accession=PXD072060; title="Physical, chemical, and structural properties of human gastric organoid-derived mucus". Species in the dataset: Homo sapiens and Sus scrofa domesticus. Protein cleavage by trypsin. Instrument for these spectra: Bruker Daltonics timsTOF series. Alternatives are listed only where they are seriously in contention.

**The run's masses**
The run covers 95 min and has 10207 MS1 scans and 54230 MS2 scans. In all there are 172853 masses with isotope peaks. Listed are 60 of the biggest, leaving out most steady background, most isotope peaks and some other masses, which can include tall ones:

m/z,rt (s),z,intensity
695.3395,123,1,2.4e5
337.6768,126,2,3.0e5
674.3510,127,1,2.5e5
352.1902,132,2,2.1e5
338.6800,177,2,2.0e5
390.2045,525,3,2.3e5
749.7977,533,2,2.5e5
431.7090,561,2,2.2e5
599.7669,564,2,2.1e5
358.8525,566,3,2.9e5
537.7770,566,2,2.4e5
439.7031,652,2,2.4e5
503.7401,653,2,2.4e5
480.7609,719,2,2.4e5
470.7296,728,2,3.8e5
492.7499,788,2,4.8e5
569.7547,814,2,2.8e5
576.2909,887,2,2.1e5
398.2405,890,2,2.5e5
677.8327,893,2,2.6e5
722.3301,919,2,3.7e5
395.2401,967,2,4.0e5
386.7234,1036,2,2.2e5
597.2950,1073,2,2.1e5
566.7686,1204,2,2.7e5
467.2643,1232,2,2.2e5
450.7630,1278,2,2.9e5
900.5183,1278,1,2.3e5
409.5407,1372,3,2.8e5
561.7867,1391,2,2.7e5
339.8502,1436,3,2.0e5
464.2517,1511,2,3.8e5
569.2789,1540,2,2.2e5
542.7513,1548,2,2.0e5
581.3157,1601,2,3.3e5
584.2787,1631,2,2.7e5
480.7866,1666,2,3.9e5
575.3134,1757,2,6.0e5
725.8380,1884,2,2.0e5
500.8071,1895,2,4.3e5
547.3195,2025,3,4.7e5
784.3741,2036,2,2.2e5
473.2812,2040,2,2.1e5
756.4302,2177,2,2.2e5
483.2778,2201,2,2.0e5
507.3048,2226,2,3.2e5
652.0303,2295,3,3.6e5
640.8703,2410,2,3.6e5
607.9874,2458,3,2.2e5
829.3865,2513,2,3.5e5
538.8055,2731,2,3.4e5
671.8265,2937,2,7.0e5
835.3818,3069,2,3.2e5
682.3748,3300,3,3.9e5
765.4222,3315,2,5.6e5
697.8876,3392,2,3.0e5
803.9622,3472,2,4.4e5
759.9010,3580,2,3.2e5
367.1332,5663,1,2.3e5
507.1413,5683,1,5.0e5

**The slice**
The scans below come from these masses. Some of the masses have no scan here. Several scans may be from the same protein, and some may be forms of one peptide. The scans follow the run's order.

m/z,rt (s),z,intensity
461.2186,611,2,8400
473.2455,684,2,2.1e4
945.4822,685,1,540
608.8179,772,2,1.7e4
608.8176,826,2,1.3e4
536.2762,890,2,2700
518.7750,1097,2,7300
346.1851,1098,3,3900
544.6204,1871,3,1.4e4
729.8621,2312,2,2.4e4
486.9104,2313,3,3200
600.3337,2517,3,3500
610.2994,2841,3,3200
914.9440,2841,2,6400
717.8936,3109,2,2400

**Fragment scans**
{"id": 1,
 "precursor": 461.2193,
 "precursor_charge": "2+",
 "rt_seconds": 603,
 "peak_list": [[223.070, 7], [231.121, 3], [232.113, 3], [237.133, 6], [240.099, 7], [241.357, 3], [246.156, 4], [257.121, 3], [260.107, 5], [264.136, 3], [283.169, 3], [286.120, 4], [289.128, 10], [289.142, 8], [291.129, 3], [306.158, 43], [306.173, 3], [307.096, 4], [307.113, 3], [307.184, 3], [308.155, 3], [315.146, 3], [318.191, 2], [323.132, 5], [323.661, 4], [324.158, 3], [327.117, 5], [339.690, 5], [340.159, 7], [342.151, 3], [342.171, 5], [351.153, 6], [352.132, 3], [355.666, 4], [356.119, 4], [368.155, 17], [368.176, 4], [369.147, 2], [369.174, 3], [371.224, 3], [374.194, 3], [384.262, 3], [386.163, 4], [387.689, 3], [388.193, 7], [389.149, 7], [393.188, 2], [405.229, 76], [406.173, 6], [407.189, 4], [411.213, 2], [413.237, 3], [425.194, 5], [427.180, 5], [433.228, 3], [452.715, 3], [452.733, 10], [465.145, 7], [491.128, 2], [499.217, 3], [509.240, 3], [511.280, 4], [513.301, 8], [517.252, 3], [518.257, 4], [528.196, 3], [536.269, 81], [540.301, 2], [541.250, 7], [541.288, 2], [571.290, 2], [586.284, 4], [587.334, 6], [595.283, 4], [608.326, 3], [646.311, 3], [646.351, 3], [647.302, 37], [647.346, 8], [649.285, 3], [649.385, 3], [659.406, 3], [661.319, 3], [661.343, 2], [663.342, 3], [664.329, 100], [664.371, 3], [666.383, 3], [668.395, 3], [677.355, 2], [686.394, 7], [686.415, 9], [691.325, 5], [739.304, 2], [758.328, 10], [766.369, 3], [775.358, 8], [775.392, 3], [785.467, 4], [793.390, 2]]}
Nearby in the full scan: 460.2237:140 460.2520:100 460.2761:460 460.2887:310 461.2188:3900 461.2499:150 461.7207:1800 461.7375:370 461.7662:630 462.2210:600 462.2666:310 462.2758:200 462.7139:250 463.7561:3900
Call: EQQMVMR, 0.95
Peak annotations:
- 232.113: internal-QM-CO
- 240.099: b2-H2O
- 260.107: internal-QM
- 306.158: y2
- 324.158: y5-NH3(2+)
- 368.155: b3-H2O
- 369.147: b3-NH3
- 386.163: b3
- 405.229: y3
- 518.257: y4-H2O
- 536.269: y4
- 647.302: y5-NH3
- 664.329: y5
- 775.358: y6-NH3

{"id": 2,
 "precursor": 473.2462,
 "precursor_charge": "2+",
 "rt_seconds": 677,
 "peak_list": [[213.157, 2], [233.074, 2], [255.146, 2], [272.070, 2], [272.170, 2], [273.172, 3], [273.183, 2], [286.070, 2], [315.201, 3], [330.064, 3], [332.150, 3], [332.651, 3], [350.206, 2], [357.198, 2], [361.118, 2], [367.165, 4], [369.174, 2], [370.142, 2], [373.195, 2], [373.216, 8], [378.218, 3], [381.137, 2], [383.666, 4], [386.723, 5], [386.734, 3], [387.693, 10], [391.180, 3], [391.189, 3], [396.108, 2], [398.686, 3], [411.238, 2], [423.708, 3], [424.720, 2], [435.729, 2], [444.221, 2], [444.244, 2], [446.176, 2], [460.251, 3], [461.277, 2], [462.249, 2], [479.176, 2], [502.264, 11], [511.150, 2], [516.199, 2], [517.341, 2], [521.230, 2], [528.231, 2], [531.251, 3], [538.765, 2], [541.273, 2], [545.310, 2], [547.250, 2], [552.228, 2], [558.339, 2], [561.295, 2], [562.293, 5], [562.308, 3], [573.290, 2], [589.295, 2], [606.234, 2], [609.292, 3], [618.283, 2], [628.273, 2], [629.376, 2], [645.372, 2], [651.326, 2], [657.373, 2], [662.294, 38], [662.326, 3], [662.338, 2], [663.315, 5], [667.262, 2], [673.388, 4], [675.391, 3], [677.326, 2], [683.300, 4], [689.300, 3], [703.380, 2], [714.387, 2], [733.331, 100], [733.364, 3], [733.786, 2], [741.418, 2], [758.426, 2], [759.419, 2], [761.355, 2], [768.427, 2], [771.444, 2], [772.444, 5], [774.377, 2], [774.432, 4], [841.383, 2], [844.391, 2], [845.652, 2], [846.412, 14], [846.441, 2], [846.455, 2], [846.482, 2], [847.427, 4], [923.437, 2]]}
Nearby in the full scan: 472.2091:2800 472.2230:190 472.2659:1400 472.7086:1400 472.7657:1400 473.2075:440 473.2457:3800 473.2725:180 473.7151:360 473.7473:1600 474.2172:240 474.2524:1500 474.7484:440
Call: VLAGAM(+15.99)DPR, 0.85
Peak annotations:
- 213.157: b2
- 255.146: y2-NH3
- 272.170: y2
- 367.165: y7(2+)
- 423.708: y8(2+)
- 541.273: b6-H2O
- 662.294: y6
- 733.331: y7
- 846.412: y8

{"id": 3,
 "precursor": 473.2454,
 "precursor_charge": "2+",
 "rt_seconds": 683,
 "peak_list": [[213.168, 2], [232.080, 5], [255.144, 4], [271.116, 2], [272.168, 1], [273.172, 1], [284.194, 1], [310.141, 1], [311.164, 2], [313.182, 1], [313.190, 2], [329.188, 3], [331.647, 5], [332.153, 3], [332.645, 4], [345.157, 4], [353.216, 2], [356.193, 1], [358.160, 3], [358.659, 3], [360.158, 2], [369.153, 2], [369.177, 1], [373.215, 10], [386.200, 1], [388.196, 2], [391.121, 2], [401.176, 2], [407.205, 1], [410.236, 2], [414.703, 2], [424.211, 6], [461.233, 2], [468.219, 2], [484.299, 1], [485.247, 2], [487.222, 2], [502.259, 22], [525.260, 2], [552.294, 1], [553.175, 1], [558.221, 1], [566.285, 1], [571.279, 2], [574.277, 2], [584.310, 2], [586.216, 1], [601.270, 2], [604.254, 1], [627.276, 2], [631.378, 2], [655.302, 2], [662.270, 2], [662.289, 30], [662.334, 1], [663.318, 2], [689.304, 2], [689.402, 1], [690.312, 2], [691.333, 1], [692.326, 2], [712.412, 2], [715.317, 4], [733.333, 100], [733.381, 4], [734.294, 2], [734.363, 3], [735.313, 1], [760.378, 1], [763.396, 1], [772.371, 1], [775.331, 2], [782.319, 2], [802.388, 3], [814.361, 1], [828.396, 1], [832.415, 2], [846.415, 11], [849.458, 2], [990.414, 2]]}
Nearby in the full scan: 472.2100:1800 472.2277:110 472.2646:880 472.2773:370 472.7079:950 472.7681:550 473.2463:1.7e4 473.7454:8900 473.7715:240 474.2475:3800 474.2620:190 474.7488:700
The same precursor as scan 2 and at about the same time. Recurring here: that scan's y2, y6, y7 and y8.
Call: VLAGAM(+15.99)DPR, 0.85
Peak annotations:
- 255.144: y2-NH3
- 272.168: y2
- 284.194: b3
- 313.182: internal-LAGA
- 331.647: y6(2+)
- 358.160: y7-H2O(2+)
- 358.659: y7-NH3(2+)
- 414.703: y8-H2O(2+)
- 662.289: y6
- 715.317: y7-H2O
- 733.333: y7
- 828.396: y8-H2O
- 846.415: y8

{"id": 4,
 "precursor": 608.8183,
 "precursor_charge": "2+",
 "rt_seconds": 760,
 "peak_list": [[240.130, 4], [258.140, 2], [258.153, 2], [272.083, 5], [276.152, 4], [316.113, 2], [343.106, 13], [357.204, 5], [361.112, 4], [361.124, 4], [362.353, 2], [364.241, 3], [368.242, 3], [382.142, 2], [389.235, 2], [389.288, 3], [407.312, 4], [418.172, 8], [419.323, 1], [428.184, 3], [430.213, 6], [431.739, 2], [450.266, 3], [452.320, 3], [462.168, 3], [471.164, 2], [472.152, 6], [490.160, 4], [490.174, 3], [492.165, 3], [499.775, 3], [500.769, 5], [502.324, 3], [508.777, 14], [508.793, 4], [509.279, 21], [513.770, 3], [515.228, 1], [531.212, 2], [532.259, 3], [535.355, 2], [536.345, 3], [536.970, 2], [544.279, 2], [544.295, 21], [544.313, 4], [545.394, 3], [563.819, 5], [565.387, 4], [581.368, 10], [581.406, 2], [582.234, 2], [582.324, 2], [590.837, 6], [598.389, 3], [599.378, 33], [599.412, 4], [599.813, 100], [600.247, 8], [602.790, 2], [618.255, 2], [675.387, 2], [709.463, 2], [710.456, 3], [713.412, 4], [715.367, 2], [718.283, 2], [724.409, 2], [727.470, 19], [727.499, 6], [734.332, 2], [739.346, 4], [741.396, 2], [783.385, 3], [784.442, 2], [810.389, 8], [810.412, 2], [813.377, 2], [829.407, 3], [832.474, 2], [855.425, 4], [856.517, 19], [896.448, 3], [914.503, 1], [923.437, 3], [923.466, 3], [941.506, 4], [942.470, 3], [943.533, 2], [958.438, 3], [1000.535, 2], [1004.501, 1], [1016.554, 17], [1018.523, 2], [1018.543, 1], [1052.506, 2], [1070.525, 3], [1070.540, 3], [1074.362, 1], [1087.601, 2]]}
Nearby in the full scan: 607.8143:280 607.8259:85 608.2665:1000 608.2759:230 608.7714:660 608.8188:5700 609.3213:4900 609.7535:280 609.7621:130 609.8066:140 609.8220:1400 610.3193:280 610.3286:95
Call: EMVGSGGPLIEK, 0.55 / EMVGSGPGLIEK, 0.20
Peak annotations, assuming the first:
- 258.140: y2-H2O
- 276.152: y2
- 389.235: y3
- 502.324: y4
- 544.295: y11(2+)
- 581.368: y5-H2O
- 599.378: y5
- 599.813: parent-H2O(2+)
- 600.247: b7-H2O
- 618.255: b7
- 713.412: y7
- 810.389: b9-H2O
- 923.466: b10-H2O
- 1052.506: b11-H2O
- 1070.525: b11
- 1070.540: y11-NH3
- 1087.601: y11

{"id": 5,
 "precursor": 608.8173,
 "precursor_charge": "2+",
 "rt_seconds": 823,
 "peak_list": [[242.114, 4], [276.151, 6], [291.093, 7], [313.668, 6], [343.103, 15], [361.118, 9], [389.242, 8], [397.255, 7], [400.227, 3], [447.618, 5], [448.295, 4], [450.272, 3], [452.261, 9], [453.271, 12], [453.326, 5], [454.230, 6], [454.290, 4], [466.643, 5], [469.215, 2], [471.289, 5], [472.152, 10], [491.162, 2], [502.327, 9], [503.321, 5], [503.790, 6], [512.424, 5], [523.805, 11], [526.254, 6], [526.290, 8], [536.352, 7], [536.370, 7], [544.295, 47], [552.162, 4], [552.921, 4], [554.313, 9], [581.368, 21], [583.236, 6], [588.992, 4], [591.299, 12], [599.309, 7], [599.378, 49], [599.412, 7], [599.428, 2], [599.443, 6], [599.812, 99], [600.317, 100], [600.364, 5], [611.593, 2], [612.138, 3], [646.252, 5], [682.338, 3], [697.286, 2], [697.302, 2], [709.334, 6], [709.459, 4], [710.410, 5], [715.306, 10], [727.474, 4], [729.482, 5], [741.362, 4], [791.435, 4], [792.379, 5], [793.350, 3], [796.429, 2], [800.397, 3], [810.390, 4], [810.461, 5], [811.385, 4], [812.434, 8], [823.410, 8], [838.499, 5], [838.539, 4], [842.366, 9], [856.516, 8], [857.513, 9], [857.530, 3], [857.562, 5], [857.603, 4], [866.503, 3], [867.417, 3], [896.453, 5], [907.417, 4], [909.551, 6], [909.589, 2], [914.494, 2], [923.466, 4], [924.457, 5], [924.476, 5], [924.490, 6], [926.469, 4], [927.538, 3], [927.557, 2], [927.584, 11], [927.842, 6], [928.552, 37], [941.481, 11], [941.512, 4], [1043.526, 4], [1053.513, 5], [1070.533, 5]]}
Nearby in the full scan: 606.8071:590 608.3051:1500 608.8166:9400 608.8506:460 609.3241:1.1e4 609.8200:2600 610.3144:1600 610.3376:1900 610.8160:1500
Call: EMVGSGPGLIEK, 0.40
Peak annotations:
- 242.114: internal-SGP
- 276.151: y2
- 389.242: y3
- 502.327: y4
- 544.295: y11(2+)
- 599.812: parent-H2O(2+)
- 600.317: parent-NH3(2+)
- 697.302: b8-H2O
- 715.306: b8
- 810.390: b9-H2O
- 923.466: b10-H2O
- 941.481: b10
- 1070.533: b11

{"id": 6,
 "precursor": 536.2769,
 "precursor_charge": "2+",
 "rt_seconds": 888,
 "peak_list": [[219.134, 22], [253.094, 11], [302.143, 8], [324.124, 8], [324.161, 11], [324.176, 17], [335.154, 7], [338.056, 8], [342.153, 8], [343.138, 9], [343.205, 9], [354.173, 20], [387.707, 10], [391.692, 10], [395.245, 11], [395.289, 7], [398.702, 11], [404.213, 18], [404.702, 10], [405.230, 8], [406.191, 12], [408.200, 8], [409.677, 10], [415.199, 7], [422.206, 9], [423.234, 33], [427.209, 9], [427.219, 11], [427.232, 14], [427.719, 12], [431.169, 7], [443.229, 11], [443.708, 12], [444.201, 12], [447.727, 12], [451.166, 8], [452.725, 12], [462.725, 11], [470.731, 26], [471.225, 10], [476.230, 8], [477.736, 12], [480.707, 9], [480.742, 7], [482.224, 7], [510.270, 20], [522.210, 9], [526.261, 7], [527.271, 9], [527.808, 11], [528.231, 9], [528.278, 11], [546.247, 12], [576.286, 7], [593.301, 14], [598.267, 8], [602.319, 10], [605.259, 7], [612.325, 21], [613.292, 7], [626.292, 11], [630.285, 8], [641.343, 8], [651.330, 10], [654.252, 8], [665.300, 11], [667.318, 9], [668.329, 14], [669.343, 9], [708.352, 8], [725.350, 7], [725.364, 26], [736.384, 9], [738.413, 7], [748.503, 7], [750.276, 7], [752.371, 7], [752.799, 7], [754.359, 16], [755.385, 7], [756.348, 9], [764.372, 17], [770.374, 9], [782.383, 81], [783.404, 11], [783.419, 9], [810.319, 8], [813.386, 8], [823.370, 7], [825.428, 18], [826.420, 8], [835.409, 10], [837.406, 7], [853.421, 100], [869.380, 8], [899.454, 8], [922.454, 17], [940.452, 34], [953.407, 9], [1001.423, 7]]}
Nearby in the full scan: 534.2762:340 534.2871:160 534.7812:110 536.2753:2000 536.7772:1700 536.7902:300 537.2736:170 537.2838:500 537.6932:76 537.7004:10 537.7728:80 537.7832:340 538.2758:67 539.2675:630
Call: VSHVSTGGGASL, 0.99
Peak annotations:
- 219.134: y2
- 324.161: b3
- 354.173: b8-H2O(2+)
- 391.692: b9(2+)
- 404.213: y5
- 405.230: b4-H2O
- 423.234: b4
- 427.209: b10(2+)
- 443.229: y10(2+)
- 470.731: b11(2+)
- 477.736: y11-H2O(2+)
- 510.270: b5
- 527.271: parent-H2O(2+)
- 593.301: b6-H2O
- 668.329: b7
- 725.364: b8
- 764.372: b9-H2O
- 782.383: b9
- 825.428: a10
- 835.409: b10-H2O
- 853.421: b10
- 922.454: b11-H2O
- 940.452: b11

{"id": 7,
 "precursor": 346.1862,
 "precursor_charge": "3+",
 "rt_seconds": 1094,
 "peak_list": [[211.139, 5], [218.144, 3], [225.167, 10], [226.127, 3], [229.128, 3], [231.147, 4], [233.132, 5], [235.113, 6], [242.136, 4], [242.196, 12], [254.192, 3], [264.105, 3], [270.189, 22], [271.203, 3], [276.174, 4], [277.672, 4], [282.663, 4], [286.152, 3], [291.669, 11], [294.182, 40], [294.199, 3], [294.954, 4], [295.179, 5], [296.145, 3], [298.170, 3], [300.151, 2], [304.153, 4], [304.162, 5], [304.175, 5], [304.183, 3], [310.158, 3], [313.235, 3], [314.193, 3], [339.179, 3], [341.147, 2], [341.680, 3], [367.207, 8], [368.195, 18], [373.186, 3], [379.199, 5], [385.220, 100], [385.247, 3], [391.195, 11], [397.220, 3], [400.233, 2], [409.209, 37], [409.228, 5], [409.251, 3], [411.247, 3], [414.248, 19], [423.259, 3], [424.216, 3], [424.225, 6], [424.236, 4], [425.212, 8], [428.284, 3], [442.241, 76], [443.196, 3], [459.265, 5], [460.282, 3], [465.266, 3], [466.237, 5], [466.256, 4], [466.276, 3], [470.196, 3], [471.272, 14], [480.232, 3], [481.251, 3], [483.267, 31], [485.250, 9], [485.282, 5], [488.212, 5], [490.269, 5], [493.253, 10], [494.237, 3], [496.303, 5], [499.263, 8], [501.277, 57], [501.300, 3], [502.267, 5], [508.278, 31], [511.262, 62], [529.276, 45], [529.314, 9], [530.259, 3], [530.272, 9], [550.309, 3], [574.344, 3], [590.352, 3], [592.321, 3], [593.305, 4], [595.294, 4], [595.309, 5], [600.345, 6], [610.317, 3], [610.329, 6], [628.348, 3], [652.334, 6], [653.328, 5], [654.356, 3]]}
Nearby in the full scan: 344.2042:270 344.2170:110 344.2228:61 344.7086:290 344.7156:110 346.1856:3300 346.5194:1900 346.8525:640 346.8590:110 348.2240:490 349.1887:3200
Call: RLDGSVDFK, 0.99
Peak annotations:
- 242.196: a2
- 294.182: y2
- 367.207: b3-H2O
- 368.195: b3-NH3
- 385.220: b3
- 391.195: y3-H2O
- 409.209: y3
- 414.248: a4
- 425.212: b4-NH3
- 442.241: b4
- 490.269: y4-H2O
- 501.277: a5
- 508.278: y4
- 511.262: b5-H2O
- 529.276: b5
- 595.309: y5
- 600.345: a6
- 610.329: b6-H2O
- 628.348: b6
- 652.334: y6

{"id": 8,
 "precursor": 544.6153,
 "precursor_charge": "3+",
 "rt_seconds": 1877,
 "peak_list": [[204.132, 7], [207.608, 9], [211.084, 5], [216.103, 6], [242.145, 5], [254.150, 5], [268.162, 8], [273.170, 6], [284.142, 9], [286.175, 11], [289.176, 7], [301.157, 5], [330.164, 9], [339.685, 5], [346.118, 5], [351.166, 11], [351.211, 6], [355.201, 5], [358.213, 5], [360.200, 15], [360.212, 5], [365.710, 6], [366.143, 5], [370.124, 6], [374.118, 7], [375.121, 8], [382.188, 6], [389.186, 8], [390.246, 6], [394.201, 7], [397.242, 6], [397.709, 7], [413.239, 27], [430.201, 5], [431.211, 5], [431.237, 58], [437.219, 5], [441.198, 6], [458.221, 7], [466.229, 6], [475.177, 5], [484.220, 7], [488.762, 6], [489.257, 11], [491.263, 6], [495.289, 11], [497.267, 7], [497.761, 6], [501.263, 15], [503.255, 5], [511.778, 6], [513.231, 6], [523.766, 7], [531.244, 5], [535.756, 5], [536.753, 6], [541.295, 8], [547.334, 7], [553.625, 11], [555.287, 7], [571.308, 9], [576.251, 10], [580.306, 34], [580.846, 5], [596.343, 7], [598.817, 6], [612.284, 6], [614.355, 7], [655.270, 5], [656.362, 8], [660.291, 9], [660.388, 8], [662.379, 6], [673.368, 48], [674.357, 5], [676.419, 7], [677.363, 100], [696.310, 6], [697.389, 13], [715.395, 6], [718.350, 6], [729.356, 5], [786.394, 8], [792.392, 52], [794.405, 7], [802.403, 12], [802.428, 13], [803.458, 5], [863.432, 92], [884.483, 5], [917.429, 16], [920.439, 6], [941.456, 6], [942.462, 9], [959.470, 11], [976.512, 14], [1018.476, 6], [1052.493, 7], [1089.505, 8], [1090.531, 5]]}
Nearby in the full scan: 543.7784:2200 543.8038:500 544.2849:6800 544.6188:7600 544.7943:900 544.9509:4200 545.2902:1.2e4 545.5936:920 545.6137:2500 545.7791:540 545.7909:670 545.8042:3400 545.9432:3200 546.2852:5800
Call: ALTSQLTDEELAQGR, 0.99
Peak annotations:
- 207.608: y4-NH3(2+)
- 268.162: b3-H2O
- 286.175: b3
- 330.164: internal-LTD
- 355.201: b4-H2O
- 360.200: y3
- 374.118: internal-DEE
- 431.237: y4
- 458.221: internal-QLTD
- 501.263: b5
- 596.343: b6-H2O
- 614.355: b6
- 673.368: y6
- 697.389: b7-H2O
- 715.395: b7
- 802.403: y7
- 917.429: y8
- 941.456: b9-H2O
- 959.470: b9
- 1018.476: y9

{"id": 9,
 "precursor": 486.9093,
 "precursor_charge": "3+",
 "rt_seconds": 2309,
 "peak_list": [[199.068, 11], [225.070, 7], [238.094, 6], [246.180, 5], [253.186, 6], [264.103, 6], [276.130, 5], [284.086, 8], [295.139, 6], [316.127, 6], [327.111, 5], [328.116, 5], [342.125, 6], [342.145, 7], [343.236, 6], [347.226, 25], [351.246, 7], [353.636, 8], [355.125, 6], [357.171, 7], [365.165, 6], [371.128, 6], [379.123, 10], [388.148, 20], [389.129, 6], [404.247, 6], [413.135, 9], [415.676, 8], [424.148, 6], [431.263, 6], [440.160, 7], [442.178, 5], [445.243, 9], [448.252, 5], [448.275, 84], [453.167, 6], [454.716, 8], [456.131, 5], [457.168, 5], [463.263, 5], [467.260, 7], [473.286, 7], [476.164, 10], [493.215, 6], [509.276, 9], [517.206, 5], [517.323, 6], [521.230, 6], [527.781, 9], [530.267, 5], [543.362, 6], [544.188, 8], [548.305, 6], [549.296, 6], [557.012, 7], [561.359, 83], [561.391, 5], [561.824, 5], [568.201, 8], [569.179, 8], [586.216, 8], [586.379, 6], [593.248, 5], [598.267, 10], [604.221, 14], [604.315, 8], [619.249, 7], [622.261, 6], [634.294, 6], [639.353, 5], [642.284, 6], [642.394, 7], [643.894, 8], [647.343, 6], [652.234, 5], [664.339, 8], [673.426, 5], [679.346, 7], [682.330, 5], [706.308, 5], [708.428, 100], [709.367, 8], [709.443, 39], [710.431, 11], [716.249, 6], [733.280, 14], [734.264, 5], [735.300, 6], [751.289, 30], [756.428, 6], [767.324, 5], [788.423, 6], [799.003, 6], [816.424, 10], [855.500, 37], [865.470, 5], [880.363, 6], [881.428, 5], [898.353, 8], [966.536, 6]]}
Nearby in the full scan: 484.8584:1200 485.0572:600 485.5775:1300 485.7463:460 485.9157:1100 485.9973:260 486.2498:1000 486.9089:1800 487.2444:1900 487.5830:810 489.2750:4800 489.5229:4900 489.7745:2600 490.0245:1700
Call: DTN(+0.98)GSQFFITTVK, 0.90 / DTNGSQ(+0.98)FFITTVK, 0.05
Peak annotations, assuming the first:
- 199.068: b2-H2O
- 246.180: y2
- 347.226: y3
- 388.148: internal-N(+0.98)GSQ
- 389.129: b4
- 448.275: y4
- 476.164: b5
- 509.276: internal-FFIT
- 561.359: y5
- 586.216: b6-H2O
- 604.221: b6
- 708.428: y6
- 733.280: b7-H2O
- 734.264: b7-NH3
- 751.289: b7
- 855.500: y7
- 898.353: b8
- 966.536: y8-NH3

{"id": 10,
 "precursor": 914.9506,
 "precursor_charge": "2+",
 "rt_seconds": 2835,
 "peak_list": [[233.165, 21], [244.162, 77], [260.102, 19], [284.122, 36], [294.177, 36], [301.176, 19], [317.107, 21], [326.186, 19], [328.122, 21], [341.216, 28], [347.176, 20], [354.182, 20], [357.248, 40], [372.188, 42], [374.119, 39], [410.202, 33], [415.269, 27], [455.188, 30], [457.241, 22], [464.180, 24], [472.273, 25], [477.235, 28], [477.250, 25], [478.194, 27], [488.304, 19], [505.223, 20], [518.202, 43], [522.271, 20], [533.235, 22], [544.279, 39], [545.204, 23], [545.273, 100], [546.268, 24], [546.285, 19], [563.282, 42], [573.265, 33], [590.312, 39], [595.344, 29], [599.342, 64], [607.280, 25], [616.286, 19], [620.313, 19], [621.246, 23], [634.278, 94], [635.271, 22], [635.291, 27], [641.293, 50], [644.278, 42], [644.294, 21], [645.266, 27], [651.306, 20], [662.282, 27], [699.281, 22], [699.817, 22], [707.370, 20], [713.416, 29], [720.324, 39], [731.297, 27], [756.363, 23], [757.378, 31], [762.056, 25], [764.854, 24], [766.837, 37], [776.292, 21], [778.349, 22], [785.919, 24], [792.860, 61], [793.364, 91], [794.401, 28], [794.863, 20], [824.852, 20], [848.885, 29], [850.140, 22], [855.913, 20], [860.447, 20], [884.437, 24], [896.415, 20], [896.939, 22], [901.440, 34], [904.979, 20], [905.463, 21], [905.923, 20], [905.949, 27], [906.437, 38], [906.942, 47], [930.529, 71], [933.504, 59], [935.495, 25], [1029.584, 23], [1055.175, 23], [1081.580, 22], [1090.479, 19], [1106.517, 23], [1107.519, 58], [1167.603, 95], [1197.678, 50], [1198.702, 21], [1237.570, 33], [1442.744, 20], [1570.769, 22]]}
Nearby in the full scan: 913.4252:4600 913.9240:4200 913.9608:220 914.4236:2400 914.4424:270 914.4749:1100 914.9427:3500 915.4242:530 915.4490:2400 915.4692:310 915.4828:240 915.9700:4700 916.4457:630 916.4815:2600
Call: MQDTSVSFGYQLDLPK, 0.90
Peak annotations:
- 244.162: y2
- 260.102: b2
- 357.248: y3
- 472.273: y4
- 545.204: b5-H2O
- 644.278: b6-H2O
- 645.266: b6-NH3
- 662.282: b6
- 713.416: y6
- 731.297: b7-H2O
- 905.949: parent-H2O(2+)
- 906.437: parent-NH3(2+)
- 906.942: parent-NH3(2+) isotope
- 933.504: y8
- 1167.603: y10

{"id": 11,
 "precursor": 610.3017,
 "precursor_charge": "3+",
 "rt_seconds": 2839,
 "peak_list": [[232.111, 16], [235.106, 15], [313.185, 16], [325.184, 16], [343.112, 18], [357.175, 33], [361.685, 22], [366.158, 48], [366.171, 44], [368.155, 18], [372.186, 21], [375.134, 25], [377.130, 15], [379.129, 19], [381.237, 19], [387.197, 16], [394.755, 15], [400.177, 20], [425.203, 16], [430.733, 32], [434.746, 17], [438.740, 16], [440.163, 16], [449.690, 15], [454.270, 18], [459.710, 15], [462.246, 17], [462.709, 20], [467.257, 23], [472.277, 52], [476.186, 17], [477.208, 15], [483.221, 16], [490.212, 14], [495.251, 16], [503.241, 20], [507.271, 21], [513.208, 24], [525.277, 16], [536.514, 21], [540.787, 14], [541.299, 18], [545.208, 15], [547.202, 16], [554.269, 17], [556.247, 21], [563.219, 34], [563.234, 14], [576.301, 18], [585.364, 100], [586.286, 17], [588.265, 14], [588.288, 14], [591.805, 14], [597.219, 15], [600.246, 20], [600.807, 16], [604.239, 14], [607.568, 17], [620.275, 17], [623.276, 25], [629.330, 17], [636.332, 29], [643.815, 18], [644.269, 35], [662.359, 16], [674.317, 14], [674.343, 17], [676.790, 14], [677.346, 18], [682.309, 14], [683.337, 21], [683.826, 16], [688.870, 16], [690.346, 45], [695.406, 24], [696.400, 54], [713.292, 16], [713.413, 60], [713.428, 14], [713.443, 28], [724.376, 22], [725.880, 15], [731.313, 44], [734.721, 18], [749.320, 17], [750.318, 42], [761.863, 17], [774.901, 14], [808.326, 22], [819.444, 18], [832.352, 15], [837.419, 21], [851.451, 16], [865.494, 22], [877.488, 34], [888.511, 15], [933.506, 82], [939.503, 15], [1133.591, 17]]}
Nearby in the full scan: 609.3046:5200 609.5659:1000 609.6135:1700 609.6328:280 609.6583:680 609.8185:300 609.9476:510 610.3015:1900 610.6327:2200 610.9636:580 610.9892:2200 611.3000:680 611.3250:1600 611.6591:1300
The same neutral mass as scan 10, in a different charge state and at about the same time. Recurring here: scan 10's y4, y6 and y8.
Call: MQDTSVSFGYQLDLPK, 0.99
Peak annotations:
- 232.111: a2
- 357.175: internal-QLD
- 375.134: b3
- 438.740: y7(2+)
- 454.270: y4-H2O
- 467.257: y8(2+)
- 472.277: y4
- 476.186: b4
- 540.787: y9(2+)
- 545.208: b5-H2O
- 563.219: b5
- 585.364: y5
- 644.269: b6-H2O
- 677.346: y12(2+)
- 695.406: y6-H2O
- 696.400: y6-NH3
- 713.413: y6
- 731.313: b7-H2O
- 749.320: b7
- 933.506: y8

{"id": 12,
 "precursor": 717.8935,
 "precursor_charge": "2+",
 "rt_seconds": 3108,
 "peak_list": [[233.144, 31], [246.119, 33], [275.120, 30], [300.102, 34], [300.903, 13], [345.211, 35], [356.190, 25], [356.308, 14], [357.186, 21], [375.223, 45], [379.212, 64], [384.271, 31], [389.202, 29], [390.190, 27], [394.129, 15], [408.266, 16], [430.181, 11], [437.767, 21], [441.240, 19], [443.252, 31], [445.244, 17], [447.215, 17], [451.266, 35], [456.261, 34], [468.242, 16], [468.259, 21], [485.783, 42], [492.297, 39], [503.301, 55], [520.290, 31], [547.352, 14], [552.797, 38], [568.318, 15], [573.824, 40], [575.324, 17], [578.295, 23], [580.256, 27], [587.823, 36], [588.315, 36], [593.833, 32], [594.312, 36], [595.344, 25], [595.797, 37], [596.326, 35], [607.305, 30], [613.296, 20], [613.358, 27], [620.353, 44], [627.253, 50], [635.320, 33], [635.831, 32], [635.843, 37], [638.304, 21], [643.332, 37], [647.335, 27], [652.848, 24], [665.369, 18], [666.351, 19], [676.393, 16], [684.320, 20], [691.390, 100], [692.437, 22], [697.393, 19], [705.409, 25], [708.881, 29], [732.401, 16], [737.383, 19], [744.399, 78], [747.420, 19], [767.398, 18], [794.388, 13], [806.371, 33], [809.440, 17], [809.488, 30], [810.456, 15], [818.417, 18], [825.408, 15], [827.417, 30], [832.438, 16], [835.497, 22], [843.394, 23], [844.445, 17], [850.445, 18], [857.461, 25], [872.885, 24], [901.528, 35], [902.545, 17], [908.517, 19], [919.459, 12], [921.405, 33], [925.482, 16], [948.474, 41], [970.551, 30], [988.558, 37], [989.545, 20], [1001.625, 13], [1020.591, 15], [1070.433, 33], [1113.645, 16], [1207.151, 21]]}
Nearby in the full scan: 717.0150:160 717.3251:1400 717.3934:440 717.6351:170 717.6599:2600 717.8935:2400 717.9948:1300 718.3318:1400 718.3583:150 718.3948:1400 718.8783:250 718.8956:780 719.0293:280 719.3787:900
Call: LQHIQAPLSWEL, 0.99
Peak annotations:
- 379.212: b3
- 451.266: b8(2+)
- 485.783: b9-H2O(2+)
- 492.297: b4
- 587.823: b10(2+)
- 588.315: y10-H2O(2+)
- 613.296: internal-PLSWE
- 620.353: b5
- 643.332: b11-H2O(2+)
- 647.335: y5
- 691.390: b6
- 708.881: parent-H2O(2+)
- 744.399: y6
- 901.528: b8
- 925.482: y8-H2O
- 970.551: b9-H2O
- 988.558: b9

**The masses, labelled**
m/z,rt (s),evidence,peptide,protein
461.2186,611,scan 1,EQQMVMR,SEC61A1 (or a close relative)
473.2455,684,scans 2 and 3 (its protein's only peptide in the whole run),VLAGAM(+15.99)DPR,Histo-blood group ABO system transferase (A0A8D0IF57) (rests on one peptide)
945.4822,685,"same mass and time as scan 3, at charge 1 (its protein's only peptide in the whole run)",VLAGAM(+15.99)DPR,Histo-blood group ABO system transferase (A0A8D0IF57) (rests on one peptide)
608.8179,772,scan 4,EMVGSGGPLIEK (uncertain),-
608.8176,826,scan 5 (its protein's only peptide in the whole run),EMVGSGPGLIEK (only a guess),"IRAK2, if the peptide is right (rests on one peptide)"
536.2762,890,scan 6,VSHVSTGGGASL,PGK1 (or a close relative)
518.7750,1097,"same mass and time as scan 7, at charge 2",RLDGSVDFK,FGG
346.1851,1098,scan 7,RLDGSVDFK,FGG
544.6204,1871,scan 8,ALTSQLTDEELAQGR,ME2
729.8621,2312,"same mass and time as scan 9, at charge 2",DTN(+0.98)GSQFFITTVK (site uncertain),PPIB
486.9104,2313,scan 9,DTN(+0.98)GSQFFITTVK (site uncertain),PPIB
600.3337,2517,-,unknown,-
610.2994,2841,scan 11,MQDTSVSFGYQLDLPK,TOMM40
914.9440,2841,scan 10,MQDTSVSFGYQLDLPK,TOMM40
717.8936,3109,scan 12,LQHIQAPLSWEL,TMT1A